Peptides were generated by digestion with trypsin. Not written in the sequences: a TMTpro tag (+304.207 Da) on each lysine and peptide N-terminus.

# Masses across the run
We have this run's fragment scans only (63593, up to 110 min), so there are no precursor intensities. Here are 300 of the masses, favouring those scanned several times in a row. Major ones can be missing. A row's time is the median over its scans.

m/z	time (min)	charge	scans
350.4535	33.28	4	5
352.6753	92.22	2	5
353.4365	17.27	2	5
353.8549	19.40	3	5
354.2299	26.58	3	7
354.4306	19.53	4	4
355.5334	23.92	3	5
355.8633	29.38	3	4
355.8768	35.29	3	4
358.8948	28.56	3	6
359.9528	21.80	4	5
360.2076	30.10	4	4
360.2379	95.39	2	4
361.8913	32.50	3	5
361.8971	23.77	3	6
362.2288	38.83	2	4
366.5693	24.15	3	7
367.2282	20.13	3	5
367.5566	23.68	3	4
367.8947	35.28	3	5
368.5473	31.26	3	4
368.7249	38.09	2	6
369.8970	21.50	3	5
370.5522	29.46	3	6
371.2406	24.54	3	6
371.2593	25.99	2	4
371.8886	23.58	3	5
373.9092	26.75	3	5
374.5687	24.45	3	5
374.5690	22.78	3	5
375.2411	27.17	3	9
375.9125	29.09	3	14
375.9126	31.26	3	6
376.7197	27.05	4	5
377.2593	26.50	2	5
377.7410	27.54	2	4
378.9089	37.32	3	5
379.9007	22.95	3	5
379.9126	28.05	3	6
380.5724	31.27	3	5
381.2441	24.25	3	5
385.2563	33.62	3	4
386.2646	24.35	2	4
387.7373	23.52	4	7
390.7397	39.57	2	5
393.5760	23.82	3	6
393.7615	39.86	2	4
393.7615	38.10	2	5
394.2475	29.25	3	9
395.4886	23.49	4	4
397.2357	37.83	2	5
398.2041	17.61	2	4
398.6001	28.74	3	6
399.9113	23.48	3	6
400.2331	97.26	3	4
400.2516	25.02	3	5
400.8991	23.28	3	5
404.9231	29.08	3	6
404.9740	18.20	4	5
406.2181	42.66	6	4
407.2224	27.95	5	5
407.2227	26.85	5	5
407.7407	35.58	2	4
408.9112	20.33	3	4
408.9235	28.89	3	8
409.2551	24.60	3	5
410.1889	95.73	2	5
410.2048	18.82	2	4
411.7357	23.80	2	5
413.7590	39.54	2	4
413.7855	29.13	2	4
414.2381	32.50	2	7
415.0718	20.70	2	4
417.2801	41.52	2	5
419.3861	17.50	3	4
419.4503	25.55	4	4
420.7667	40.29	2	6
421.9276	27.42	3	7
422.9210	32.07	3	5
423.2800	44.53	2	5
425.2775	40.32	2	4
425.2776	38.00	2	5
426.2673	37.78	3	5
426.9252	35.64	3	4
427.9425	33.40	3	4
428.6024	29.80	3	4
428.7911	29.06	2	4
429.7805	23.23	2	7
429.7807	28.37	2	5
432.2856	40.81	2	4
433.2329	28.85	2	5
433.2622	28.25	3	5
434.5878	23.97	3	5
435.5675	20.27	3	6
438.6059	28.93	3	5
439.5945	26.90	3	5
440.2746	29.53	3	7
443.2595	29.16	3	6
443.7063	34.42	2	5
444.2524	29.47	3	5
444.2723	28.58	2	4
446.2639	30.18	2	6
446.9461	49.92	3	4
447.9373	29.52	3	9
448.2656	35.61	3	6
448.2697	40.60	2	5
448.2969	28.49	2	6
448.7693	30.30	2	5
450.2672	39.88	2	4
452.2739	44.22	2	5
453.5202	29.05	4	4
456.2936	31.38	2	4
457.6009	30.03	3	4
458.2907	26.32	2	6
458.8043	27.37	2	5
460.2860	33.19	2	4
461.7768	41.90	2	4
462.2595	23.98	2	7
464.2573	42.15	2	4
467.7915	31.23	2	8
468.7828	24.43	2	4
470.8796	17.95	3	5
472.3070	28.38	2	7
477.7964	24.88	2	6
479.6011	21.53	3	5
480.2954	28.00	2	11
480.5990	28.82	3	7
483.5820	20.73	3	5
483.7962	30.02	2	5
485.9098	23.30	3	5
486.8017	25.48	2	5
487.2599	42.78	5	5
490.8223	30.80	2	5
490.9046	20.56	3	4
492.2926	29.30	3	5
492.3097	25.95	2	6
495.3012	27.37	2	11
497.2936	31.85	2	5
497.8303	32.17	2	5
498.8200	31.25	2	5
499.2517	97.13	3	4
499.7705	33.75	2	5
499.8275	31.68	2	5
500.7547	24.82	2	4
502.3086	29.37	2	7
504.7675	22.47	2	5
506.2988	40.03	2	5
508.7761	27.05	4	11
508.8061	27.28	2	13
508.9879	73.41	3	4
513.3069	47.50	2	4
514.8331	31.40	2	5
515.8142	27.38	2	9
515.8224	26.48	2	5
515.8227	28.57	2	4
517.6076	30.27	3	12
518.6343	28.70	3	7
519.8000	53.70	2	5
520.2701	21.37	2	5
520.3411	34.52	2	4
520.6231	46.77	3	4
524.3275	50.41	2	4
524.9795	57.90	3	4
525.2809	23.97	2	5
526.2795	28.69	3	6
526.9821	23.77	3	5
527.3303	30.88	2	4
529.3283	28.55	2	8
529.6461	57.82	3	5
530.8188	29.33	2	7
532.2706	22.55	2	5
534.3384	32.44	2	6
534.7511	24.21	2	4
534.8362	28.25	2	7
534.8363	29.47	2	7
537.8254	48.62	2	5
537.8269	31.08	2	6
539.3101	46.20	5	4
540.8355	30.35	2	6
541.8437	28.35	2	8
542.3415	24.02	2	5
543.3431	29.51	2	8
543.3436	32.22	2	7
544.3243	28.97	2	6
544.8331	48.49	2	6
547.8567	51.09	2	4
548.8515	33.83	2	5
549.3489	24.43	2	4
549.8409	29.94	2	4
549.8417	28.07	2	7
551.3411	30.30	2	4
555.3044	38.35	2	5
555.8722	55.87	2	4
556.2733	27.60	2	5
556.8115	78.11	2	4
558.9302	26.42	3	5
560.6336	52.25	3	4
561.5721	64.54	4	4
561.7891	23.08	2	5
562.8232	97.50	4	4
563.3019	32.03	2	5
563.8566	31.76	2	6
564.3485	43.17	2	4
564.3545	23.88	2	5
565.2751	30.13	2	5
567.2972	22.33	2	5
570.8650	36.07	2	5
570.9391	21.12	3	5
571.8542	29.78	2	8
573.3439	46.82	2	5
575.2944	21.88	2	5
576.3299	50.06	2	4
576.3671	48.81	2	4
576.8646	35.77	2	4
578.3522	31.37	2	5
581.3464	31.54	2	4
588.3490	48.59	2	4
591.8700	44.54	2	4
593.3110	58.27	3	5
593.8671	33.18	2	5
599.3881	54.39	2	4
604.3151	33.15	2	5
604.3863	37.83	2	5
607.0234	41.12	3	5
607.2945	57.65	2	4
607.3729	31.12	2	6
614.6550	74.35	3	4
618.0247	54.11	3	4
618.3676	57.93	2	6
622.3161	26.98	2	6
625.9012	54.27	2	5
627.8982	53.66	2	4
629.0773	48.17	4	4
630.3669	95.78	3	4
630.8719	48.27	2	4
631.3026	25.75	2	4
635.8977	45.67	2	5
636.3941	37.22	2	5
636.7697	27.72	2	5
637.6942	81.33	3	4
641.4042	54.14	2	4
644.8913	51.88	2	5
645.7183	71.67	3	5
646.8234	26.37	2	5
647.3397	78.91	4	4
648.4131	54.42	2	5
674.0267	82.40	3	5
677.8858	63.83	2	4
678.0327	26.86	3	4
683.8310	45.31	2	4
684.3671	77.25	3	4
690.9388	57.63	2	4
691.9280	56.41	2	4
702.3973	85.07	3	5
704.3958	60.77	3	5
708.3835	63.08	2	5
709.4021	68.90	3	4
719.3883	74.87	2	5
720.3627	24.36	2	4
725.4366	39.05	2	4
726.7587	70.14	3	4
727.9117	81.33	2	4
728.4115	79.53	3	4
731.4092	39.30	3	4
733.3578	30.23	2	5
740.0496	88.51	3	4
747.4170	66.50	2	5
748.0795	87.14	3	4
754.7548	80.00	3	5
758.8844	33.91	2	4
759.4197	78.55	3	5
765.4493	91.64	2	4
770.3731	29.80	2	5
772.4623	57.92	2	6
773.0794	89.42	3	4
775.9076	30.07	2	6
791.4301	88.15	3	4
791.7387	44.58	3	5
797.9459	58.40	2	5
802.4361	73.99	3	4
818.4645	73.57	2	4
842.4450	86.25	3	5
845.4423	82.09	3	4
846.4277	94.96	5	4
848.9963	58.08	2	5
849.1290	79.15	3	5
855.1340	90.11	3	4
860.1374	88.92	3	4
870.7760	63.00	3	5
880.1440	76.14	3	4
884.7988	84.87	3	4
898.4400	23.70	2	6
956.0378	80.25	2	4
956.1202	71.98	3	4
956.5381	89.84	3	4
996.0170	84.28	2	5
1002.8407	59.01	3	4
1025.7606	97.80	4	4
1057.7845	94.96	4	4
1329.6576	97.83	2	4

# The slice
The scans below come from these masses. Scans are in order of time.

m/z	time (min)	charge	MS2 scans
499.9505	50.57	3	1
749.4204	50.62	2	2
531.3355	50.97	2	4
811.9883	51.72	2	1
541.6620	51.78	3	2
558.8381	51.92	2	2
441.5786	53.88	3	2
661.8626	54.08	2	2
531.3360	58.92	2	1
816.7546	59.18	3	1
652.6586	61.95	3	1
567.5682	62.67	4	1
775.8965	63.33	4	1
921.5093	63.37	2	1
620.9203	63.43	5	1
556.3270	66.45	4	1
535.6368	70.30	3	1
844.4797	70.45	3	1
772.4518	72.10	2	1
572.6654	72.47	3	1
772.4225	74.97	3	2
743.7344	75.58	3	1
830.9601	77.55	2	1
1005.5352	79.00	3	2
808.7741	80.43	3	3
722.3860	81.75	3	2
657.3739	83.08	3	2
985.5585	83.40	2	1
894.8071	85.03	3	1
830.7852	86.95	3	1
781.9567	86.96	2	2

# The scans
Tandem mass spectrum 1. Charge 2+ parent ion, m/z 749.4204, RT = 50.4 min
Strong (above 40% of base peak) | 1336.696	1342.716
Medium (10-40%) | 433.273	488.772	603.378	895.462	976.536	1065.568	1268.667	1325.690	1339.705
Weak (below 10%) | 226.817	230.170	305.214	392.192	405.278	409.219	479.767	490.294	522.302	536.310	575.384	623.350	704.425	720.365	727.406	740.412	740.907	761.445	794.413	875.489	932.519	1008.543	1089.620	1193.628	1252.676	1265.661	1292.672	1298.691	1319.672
Proposed sequence: QGITGNTLYAR
Match probability: 99%
Fragment ions:
y3 409.219
y4 522.302
y5 623.350
y7 794.413
y8 895.462
y9 1008.543
y10 1065.568
b1 433.273
b2 490.294
b3 603.378
b4 704.425
b5 761.445
b6 875.489
b7 976.536
b8 1089.620
b9 1252.676
y3-17 392.192
y6-17 720.365
a1 405.278
a3 575.384
precursor-18^2+ 740.412
precursor-17^2+ 740.907
tag ion 305.214

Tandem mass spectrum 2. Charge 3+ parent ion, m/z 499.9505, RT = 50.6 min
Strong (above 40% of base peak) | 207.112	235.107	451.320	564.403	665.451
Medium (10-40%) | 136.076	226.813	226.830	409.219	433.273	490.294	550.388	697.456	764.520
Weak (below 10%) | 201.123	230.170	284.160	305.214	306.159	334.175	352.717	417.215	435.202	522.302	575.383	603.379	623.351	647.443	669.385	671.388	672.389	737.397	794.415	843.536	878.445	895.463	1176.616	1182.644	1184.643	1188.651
The same neutral mass as scan 1, in a different charge state and at about the same time. Shared peaks include scan 1's b1, b2, b3, y3, y4, y5, y7 and y8.
Proposed sequence: QGITGNTLYAR
Match probability: 99%
Fragment ions:
y3 409.219
y4 522.302
y5 623.351
y6 737.397
y7 794.415
y8 895.463
b1 433.273
b2 490.294
b3 603.379
y8-17 878.445
a3 575.383
imm Y 136.076
tag ion 305.214

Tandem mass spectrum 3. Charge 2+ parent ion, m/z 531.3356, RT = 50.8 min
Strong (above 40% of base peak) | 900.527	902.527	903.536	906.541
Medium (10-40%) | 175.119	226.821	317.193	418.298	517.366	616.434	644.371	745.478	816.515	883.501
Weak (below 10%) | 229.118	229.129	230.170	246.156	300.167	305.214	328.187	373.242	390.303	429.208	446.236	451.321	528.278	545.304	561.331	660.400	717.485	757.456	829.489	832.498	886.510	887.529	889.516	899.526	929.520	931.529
Proposed sequence: IVVEAAR
Match probability: 99%
Fragment ions:
y1 175.119
y2 246.156
y3 317.193
y4 446.236
y5 545.304
y6 644.371
b1 418.298
b2 517.366
b3 616.434
b4 745.478
b5 816.515
y2-17 229.129
y3-17 300.167
y4-17 429.208
y5-17 528.278
a1 390.303
a4 717.485
int VVE 328.187
tag ion 305.214

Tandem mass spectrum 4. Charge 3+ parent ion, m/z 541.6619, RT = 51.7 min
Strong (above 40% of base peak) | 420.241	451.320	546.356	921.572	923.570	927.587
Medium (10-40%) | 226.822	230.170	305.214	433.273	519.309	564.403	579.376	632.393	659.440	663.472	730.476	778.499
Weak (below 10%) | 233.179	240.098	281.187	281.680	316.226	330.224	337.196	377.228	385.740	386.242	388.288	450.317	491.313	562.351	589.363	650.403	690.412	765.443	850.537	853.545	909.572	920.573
Proposed sequence: QLIAQGEQK
Match probability: 99%
Fragment ions:
y1 451.320
y2 579.376
y4 765.443
b1 433.273
b2 546.356
b3 659.440
b4 730.476
y2-17 562.351
y2-17^2+ 281.680
y3-18 690.412
tag ion 305.214

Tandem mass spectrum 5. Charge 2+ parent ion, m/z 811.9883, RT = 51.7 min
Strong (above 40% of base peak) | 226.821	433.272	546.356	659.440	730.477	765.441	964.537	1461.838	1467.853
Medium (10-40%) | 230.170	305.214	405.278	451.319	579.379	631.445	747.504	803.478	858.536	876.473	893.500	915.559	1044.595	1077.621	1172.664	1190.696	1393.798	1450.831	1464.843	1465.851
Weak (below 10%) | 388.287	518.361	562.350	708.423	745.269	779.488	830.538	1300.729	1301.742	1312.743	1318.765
The same neutral mass as scan 4, at another charge and at about the same time. The peaks in common include scan 4's b1, b2, b3, b4, y1, y2 and y4.
Proposed sequence: QLIAQGEQK
Match probability: 99%
Fragment ions:
y1 451.319
y2 579.379
y3 708.423
y4 765.441
y5 893.500
y6 964.537
y7 1077.621
y8 1190.696
b1 433.272
b2 546.356
b3 659.440
b4 730.477
b5 858.536
b6 915.559
b7 1044.595
b8 1172.664
y2-17 562.350
y5-17 876.473
a1 405.278
a2 518.361
a3 631.445
a5 830.538
precursor-17^2+ 803.478
tag ion 305.214

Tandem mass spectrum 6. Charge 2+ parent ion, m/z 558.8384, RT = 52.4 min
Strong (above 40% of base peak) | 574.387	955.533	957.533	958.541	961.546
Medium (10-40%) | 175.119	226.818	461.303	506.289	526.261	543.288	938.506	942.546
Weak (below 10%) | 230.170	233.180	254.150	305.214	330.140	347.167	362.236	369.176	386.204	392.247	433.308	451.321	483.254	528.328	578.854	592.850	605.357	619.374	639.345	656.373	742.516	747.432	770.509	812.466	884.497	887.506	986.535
Proposed sequence: GVLPVGDR
Match probability: 99%
Fragment ions:
y1 175.119
y3 347.167
y5 543.288
y6 656.373
b1 362.236
b2 461.303
b3 574.387
b5 770.509
y3-17 330.140
y5-17 526.261
y6-17 639.345
a2 433.308
a5 742.516
int PVG 254.150
int PVGD 369.176
tag ion 305.214

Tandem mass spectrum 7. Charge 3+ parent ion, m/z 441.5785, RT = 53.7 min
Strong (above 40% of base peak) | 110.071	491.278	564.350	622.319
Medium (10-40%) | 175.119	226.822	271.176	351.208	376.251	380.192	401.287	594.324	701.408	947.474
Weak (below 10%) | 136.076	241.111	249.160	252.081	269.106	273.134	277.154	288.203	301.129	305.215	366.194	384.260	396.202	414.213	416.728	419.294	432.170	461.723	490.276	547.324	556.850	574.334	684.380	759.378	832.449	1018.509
Proposed sequence: ADMHYIIR
Match probability: 99%
Fragment ions:
y1 175.119
y2 288.203
y3 401.287
y4 564.350
y5 701.408
y5^2+ 351.208
y6 832.449
y6^2+ 416.728
y7 947.474
b1 376.251
b2 491.278
b3 622.319
b4 759.378
b4^2+ 380.192
b5^2+ 461.723
y2-17 271.176
y3-17 384.260
y4-17 547.324
y5-17 684.380
a3 594.324
int MH-28 241.111
int YI-28 249.160
int MH 269.106
int HY-28 273.134
int YI 277.154
int HY 301.129
int HYI 414.213
int MHY 432.170
imm H 110.071
imm Y 136.076
tag ion 305.215

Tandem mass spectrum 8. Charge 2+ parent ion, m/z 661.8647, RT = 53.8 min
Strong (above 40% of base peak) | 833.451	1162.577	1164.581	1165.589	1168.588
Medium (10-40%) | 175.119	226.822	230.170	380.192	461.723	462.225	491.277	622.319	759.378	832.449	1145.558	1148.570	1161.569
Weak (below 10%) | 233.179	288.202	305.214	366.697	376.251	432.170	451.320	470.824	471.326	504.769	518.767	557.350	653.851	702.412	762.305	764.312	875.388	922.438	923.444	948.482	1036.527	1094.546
The same neutral mass as scan 7, in a different charge state and at about the same time. The peaks in common include scan 7's b2, b3, b4, b4^2+, b5^2+, y1, y2 and y6.
Proposed sequence: ADMHYIIR
Match probability: 99%
Fragment ions:
y1 175.119
y2 288.202
y6 832.449
b1 376.251
b2 491.277
b3 622.319
b4 759.378
b4^2+ 380.192
b5 922.438
b5^2+ 461.723
int MHY 432.170
tag ion 305.214

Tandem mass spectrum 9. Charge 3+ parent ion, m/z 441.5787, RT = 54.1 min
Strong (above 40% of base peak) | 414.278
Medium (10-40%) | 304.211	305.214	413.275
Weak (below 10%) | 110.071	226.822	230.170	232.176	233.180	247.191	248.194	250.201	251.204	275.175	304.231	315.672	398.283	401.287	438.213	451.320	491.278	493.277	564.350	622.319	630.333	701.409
Same precursor as scan 7 and at about the same time. The peaks in common include scan 7's b2, b3, y3, y4 and y5.
Proposed sequence: ADMHYIIR
Match probability: 90%
Fragment ions:
y3 401.287
y4 564.350
y5 701.409
b2 491.278
b3 622.319
imm H 110.071
tag ion 305.214

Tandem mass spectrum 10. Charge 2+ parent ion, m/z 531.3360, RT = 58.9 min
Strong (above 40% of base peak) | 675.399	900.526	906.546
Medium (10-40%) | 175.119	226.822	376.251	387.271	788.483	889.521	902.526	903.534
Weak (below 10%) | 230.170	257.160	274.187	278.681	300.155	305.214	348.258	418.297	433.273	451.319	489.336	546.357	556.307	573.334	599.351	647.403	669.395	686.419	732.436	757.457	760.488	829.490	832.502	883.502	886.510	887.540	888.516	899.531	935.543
Proposed sequence: ALGEIVR
Match probability: 99%
Fragment ions:
y1 175.119
y2 274.187
y3 387.271
y5 573.334
y6 686.419
b1 376.251
b2 489.336
b3 546.357
b4 675.399
b5 788.483
y2-17 257.160
y5-17 556.307
y6-17 669.395
a1 348.258
a4 647.403
a5 760.488
int LGE 300.155
tag ion 305.214

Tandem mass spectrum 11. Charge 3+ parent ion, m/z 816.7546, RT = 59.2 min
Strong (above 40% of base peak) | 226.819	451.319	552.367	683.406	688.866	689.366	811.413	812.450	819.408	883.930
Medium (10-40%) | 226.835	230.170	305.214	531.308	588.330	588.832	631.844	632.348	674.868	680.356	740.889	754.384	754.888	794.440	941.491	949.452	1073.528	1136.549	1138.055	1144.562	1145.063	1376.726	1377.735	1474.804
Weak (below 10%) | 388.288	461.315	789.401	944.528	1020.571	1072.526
Proposed sequence: RPTGMLTNSNMEEMTK
Match probability: 99%
Fragment ions:
y1 451.319
y2 552.367
y3 683.406
y4 812.450
y5 941.491
y6 1072.526
b1 461.315
b7^2+ 531.308
b8^2+ 588.330
b9^2+ 631.844
b10 1376.726
b10^2+ 688.866
b11^2+ 754.384
y4-18 794.440
b10-17^2+ 680.356
tag ion 305.214
b8^2+ isotope 588.832
b9^2+ isotope 632.348
b11^2+ isotope 754.888
b10 isotope 1377.735

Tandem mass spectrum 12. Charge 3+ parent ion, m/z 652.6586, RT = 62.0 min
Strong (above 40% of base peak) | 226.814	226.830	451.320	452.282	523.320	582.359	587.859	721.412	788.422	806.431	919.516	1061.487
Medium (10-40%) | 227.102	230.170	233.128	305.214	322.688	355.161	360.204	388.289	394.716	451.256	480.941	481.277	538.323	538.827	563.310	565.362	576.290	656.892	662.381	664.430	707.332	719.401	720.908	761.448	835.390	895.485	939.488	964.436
Proposed sequence: FAPTSSPEQMAMAQR
Match probability: 99%
Fragment ions:
y5 576.290
y6 707.332
y7 835.390
y8 964.436
y9 1061.487
b1 452.282
b2 523.320
b6 895.485
int PEQ 355.161
tag ion 305.214

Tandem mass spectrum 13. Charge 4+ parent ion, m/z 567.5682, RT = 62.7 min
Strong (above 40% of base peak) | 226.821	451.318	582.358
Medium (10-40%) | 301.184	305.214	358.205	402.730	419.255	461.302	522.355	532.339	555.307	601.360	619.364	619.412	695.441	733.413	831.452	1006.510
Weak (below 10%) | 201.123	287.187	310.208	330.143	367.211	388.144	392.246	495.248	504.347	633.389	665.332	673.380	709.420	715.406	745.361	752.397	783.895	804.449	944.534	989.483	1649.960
Proposed sequence: GVPDSALPSYASAQPAK
Match probability: 90%
Fragment ions:
y1 451.318
y2 522.355
y3 619.412
y3^2+ 310.208
b2 461.302
b4 673.380
b6 831.452
b7 944.534
y2-18 504.347
tag ion 305.214
Looks chimeric with: NLSNASDLMK (3+), giving b2 532.339, y2 582.358, y3 695.441, b4 733.413, b5 804.449, b7 1006.510

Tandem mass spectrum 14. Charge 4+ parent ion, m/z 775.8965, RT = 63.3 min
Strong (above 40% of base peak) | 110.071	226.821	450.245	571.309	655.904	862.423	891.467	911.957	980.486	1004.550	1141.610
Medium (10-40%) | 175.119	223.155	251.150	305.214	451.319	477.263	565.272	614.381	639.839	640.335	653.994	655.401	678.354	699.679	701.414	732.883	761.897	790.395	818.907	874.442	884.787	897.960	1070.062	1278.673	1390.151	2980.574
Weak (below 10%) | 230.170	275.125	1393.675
Proposed sequence: GDYGGYKDDSGVHHLNVLDFQR
Match probability: 99%
Fragment ions:
y1 175.119
y3 450.245
y4 565.272
y5 678.354
y7 891.467
y8 1004.550
y9 1141.610
y9^2+ 571.309
y10 1278.673
y10^2+ 639.839
y14^2+ 818.907
b2 477.263
b8^2+ 732.883
b9^2+ 790.395
b11^2+ 862.423
b12^2+ 911.957
b13^2+ 980.486
b13^3+ 653.994
b14^3+ 699.679
y7-17 874.442
int HL-28 223.155
int HL 251.150
int HH 275.125
imm H 110.071
tag ion 305.214
y10^2+ isotope 640.335

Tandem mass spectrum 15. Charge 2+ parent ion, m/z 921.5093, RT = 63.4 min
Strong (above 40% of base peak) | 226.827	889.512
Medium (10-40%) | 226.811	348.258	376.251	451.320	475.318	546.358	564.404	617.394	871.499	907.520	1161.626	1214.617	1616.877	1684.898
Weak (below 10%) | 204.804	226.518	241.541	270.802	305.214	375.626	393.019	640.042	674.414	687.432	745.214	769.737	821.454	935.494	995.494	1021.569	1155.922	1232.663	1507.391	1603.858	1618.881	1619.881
Proposed sequence: AVAAGM(ox)NPMDLK
Match probability: 99%
Fragment ions:
y1 451.320
y2 564.404
y5 907.520
y6 1021.569
b1 376.251
b2 475.318
b3 546.358
b4 617.394
b5 674.414
b6 821.454
b7 935.494
y5-18 889.512
y8-64 1161.626
y9-64 1232.663
b7-64 871.499
b10-64 1214.617
a1 348.258
tag ion 305.214

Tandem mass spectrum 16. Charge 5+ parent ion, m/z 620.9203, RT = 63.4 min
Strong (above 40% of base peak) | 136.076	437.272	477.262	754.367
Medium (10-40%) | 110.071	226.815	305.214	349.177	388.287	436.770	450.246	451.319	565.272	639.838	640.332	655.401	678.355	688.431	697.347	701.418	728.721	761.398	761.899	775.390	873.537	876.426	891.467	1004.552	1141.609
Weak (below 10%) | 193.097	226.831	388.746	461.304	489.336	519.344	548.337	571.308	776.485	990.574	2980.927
The same neutral mass as scan 14, at another charge and at about the same time. Recurring here: scan 14's y3, y4, y5, y7, y8, y9, y9^2+ and y10^2+.
Proposed sequence: GDYGGYKDDSGVHHLNVLDFQR
Match probability: 99%
Fragment ions:
y3 450.246
y4 565.272
y5 678.355
y7 891.467
y8 1004.552
y9 1141.609
y9^2+ 571.308
y10^2+ 639.838
y13^2+ 761.398
y15^2+ 876.426
y16^3+ 728.721
b2 477.262
b3 640.332
b4 697.347
b5 754.367
b16^3+ 775.390
int KD 548.337
imm H 110.071
imm Y 136.076
tag ion 305.214
y13^2+ isotope 761.899

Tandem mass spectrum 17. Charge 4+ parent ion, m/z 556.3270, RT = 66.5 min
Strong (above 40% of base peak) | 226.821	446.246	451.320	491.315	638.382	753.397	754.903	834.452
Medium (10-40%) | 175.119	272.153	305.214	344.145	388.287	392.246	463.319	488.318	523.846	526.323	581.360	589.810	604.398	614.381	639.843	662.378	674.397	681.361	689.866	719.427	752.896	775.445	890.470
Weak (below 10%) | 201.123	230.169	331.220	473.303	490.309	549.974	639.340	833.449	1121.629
Proposed sequence: SVIDDINDKYK
Match probability: 99%
Fragment ions:
y1 451.320
y2 614.381
y3^2+ 523.846
y4^2+ 581.360
y5^2+ 638.382
b1 392.246
b2 491.315
b3 604.398
b4 719.427
b5 834.452
b2-18 473.303
a2 463.319
int IDD 344.145
int NDK 662.378
tag ion 305.214

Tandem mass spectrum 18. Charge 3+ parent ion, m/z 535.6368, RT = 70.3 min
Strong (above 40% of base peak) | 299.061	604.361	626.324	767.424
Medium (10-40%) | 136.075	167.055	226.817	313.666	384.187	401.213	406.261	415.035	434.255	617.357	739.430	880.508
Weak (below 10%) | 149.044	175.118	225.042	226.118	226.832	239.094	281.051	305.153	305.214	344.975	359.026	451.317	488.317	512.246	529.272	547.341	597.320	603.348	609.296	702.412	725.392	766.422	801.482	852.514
Proposed sequence: ELGYLVPQPER
Match probability: 99%
Fragment ions:
y1 175.118
y3 401.213
y4 529.272
y5 626.324
y5^2+ 313.666
y6 725.392
b1 434.255
b2 547.341
b3 604.361
b4 767.424
b5 880.508
y3-17 384.187
y4-17 512.246
y5-17 609.296
y5-17^2+ 305.153
a1 406.261
a4 739.430
a5 852.514
int PQ 226.118
imm Y 136.075
tag ion 305.214

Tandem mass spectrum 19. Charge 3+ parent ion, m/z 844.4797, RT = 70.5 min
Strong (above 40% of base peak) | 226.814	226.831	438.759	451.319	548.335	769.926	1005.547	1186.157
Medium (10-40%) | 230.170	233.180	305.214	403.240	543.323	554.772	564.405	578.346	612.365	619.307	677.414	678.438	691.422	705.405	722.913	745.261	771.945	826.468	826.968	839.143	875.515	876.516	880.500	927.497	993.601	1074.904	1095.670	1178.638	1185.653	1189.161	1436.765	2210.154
Proposed sequence: SGKVDGAWELSDNLK
Match probability: 99%
Fragment ions:
y1 451.319
y2 564.405
y5 880.500
y10 1436.765
b5 1095.670
b5^2+ 548.335
b7^2+ 612.365
b8^2+ 705.405
b9^2+ 769.926
b10^2+ 826.468
b12^2+ 927.497
tag ion 305.214
b10^2+ isotope 826.968

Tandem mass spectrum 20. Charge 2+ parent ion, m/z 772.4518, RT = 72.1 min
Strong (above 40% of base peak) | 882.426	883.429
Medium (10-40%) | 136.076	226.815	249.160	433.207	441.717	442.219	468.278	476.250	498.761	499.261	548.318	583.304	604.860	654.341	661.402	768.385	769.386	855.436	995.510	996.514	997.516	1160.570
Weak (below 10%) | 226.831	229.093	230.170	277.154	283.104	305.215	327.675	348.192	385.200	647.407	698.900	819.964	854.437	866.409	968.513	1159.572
Proposed sequence: unknown

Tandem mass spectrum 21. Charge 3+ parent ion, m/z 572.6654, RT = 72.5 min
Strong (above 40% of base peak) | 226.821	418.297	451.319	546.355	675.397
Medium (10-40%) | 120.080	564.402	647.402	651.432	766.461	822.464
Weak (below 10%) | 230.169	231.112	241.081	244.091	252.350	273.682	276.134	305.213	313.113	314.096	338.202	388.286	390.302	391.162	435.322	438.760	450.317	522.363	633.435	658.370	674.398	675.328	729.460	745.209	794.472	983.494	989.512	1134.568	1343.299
Proposed sequence: LQEFQDSLK
Match probability: 99%
Fragment ions:
y1 451.319
y2 564.402
y3 651.432
y4 766.461
b1 418.297
b2 546.355
b3 675.397
b4 822.464
y5-18^2+ 438.760
b3-17 658.370
b7-18 1134.568
a1 390.302
a3 647.402
a4 794.472
int QD 244.091
int FQ 276.134
int FQD 391.162
imm F 120.080
tag ion 305.213

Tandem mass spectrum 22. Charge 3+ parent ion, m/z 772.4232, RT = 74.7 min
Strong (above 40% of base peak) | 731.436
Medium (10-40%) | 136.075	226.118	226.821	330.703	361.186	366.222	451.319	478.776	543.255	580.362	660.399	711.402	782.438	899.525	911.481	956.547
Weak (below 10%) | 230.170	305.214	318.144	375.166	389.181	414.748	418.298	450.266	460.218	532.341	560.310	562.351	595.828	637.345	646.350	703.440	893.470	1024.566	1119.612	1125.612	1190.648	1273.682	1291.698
Proposed sequence: LNQAPAGYATIEAMEK
Match probability: 99%
Fragment ions:
y1 451.319
y2 580.362
y3 711.402
y4 782.438
y5 911.481
y6 1024.566
y7 1125.612
b1 418.298
b2 532.341
b3 660.399
b4 731.436
b6 899.525
b7 956.547
b8 1119.612
b9 1190.648
b10 1291.698
y2-18 562.351
y5-18 893.470
b10-18 1273.682
a4 703.440
int PAG 226.118
int PAGY 389.181
int PAGYA 460.218
imm Y 136.075
tag ion 305.214

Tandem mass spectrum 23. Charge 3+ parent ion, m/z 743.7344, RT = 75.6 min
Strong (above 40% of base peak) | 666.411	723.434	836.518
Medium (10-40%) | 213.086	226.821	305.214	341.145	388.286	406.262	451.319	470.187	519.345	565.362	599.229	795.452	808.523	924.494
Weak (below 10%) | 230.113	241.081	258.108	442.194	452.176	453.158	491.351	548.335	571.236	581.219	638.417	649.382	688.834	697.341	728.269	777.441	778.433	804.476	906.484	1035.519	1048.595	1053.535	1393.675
Proposed sequence: TLFGIPDQEEETNK
Match probability: 99%
Fragment ions:
y1 451.319
y2 565.362
y4 795.452
y5 924.494
y6 1053.535
y9 1393.675
y9^2+ 697.341
b1 406.262
b2 519.345
b3 666.411
b4 723.434
b5 836.518
b7 1048.595
y2-17 548.335
y3-17 649.382
y4-18 777.441
y4-17 778.433
y5-18 906.484
y6-18 1035.519
y9-17^2+ 688.834
a2 491.351
a3 638.417
a5 808.523
int PD 213.086
int QE-28 230.113
int QE 258.108
int PDQ 341.145
int PDQE 470.187
int PDQEE 599.229
int PDQEEE 728.269
tag ion 305.214

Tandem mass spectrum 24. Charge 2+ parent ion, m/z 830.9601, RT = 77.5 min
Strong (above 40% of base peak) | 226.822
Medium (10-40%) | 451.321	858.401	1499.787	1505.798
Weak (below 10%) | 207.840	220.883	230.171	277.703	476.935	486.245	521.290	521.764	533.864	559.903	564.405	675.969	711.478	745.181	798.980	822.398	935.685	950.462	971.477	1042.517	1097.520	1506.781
Proposed sequence: TDWDGAFLK
Match probability: 99%
Fragment ions:
y1 451.321
y2 564.405
y3 711.478
b2 521.290
b4 822.398
b6 950.462
b7 1097.520

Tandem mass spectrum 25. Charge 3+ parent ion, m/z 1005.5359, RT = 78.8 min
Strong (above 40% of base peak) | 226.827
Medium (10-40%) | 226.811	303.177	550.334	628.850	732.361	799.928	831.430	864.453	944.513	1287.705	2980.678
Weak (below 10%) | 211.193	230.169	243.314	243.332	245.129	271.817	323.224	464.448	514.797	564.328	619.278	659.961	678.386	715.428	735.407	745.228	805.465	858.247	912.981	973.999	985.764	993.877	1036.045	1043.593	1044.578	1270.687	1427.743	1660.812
Proposed sequence: no confident match

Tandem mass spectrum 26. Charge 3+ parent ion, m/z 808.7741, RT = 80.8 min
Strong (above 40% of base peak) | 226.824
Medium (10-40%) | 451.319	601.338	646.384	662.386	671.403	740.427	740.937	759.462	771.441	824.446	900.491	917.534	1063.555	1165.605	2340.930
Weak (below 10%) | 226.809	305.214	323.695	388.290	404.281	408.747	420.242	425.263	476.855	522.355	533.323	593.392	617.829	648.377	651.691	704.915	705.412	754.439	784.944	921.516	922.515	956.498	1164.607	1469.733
Proposed sequence: VNQIGTLTETYEAVNLAQR
Match probability: 99%
Fragment ions:
y5 601.338
y7 771.441
y8 900.491
y9 1063.555
y10 1164.607
b1 404.281
b3 646.384
b4 759.462
b6 917.534
tag ion 305.214
y10 isotope 1165.605

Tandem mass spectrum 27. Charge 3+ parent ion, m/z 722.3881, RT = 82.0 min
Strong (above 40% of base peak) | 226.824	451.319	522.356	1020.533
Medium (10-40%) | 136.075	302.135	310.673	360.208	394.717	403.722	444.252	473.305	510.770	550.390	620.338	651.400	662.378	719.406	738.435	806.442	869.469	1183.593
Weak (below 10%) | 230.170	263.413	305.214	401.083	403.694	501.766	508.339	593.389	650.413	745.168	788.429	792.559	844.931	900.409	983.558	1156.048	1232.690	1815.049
Proposed sequence: PAM(ox)VSVDYLMSEAK
Match probability: 99%
Fragment ions:
y1 451.319
y2 522.356
y3 651.400
y4 738.435
y5 869.469
b2 473.305
b3 620.338
b4 719.406
b5 806.442
b7 1020.533
b8 1183.593
b5-18 788.429
b9-64 1232.690
int SVD 302.135
imm Y 136.075
tag ion 305.214

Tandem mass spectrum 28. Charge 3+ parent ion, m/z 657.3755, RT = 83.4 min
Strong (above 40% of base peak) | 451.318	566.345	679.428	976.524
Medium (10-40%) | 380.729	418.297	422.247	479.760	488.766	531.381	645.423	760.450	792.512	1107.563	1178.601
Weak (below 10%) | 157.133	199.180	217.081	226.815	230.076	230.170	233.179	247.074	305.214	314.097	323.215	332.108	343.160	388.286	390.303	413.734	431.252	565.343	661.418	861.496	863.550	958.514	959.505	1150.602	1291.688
Proposed sequence: LLNDTDMAIIDK
Match probability: 99%
Fragment ions:
y1 451.318
y2 566.345
y3 679.428
y4 792.512
y5 863.550
b1 418.297
b2 531.381
b3 645.423
b4 760.450
b5 861.496
b6 976.524
b7 1107.563
b8 1178.601
b9 1291.688
y3-18 661.418
b6-18 958.514
b6-17 959.505
a1 390.303
a8 1150.602
int DT 217.081
int ND 230.076
int DM 247.074
int DTD-18 314.097
int DTD 332.108
int LND 343.160
tag ion 305.214

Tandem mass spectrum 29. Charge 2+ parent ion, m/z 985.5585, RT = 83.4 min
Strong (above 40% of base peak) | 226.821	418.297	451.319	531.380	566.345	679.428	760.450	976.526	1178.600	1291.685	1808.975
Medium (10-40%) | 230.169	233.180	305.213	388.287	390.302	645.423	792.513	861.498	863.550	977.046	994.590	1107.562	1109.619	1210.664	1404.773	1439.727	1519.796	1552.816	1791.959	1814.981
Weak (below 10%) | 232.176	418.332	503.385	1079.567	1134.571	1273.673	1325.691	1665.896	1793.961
The same neutral mass as scan 28, at another charge and at about the same time. The peaks in common include scan 28's b7, b8, b9, y1, y2, y3, y4 and y5.
Proposed sequence: LLNDTDMAIIDK
Match probability: 99%
Fragment ions:
y1 451.319
y2 566.345
y3 679.428
y4 792.513
y5 863.550
y6 994.590
y7 1109.619
y8 1210.664
y9 1325.691
y10 1439.727
y11 1552.816
b1 418.297
b2 531.380
b3 645.423
b4 760.450
b5 861.498
b6 976.526
b7 1107.562
b8 1178.600
b9 1291.685
b10 1404.773
b11 1519.796
b9-18 1273.673
a1 390.302
a2 503.385
a7 1079.567
precursor-17^2+ 977.046
tag ion 305.213

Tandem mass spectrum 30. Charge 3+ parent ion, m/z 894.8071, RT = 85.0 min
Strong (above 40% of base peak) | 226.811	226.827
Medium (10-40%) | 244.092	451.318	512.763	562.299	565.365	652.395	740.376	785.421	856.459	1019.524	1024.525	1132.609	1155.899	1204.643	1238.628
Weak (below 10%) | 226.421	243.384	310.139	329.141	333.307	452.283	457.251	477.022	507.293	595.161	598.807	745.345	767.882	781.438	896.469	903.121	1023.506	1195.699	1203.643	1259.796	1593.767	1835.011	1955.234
Proposed sequence: FLSEDQVDQLALYAPQATVNR
Match probability: 99%
Fragment ions:
y7 785.421
y8 856.459
y9 1019.524
y10 1132.609
y11 1203.643
b1 452.283
b2 565.365
b3 652.395
b4 781.438
b5 896.469
b6 1024.525
b8 1238.628
y11 isotope 1204.643

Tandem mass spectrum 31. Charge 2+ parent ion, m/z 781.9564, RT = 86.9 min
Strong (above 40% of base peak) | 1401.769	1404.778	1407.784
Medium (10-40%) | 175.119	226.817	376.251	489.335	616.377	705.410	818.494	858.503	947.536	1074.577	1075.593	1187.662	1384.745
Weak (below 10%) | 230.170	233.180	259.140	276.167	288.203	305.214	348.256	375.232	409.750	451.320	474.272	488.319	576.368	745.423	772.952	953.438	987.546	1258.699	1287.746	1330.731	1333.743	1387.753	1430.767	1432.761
Proposed sequence: ALSELEQIVTR
Match probability: 99%
Fragment ions:
y1 175.119
y2 276.167
y3 375.232
y4 488.319
y5 616.377
y6 745.423
y7 858.503
y8 987.546
y9 1074.577
y10 1187.662
b1 376.251
b2 489.335
b3 576.368
b4 705.410
b5 818.494
b6 947.536
b7 1075.593
b9 1287.746
y2-17 259.140
a1 348.256
precursor-18^2+ 772.952
tag ion 305.214

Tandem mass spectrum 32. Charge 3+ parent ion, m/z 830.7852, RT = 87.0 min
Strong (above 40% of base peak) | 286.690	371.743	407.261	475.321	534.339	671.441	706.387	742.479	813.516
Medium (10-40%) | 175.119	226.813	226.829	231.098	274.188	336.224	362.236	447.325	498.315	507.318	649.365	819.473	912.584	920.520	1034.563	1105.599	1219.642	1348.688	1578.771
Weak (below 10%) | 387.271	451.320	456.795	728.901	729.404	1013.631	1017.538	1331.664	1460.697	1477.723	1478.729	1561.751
Proposed sequence: GIPVAAVTEENANTIGDFIVR
Match probability: 50%
Competing matches: GIPVAAVTEENANTIGDFLVR, 50%
I/L variants: identical fragment masses.
Fragment ions (first sequence):
y1 175.119
y2 274.188
y3 387.271
y4 534.339
y5 649.365
y6 706.387
y7 819.473
y8 920.520
y9 1034.563
y10 1105.599
y11 1219.642
y12 1348.688
y13 1477.723
y14 1578.771
b1 362.236
b2 475.321
b4 671.441
b5 742.479
b6 813.516
b7 912.584
b8 1013.631
y9-17 1017.538
y12-17 1331.664
y13-17 1460.697
y14-17 1561.751
a2 447.325
int TE 231.098
y13 isotope 1478.729

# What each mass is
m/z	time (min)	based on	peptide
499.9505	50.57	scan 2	QGITGNTLYAR
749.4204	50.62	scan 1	QGITGNTLYAR
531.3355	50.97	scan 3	IVVEAAR
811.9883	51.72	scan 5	QLIAQGEQK
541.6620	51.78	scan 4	QLIAQGEQK
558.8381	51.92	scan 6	GVLPVGDR
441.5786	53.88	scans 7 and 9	ADMHYIIR
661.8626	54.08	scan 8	ADMHYIIR
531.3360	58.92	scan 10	ALGEIVR
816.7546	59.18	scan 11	RPTGMLTNSNMEEMTK
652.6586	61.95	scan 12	FAPTSSPEQMAMAQR
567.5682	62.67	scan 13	GVPDSALPSYASAQPAK
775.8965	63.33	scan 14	GDYGGYKDDSGVHHLNVLDFQR
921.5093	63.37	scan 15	AVAAGM(ox)NPMDLK
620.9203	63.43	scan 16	GDYGGYKDDSGVHHLNVLDFQR
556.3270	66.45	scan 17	SVIDDINDKYK
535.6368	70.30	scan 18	ELGYLVPQPER
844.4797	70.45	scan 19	SGKVDGAWELSDNLK
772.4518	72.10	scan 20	unlabelled
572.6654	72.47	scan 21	LQEFQDSLK
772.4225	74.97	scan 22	LNQAPAGYATIEAMEK
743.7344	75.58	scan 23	TLFGIPDQEEETNK
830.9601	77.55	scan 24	TDWDGAFLK
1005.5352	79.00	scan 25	unlabelled
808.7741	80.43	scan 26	VNQIGTLTETYEAVNLAQR
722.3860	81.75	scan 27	PAM(ox)VSVDYLMSEAK
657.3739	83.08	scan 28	LLNDTDMAIIDK
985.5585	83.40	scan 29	LLNDTDMAIIDK
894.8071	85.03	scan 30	FLSEDQVDQLALYAPQATVNR
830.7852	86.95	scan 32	GIPVAAVTEENANTIGDFIVR (I or L uncertain)
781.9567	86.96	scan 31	ALSELEQIVTR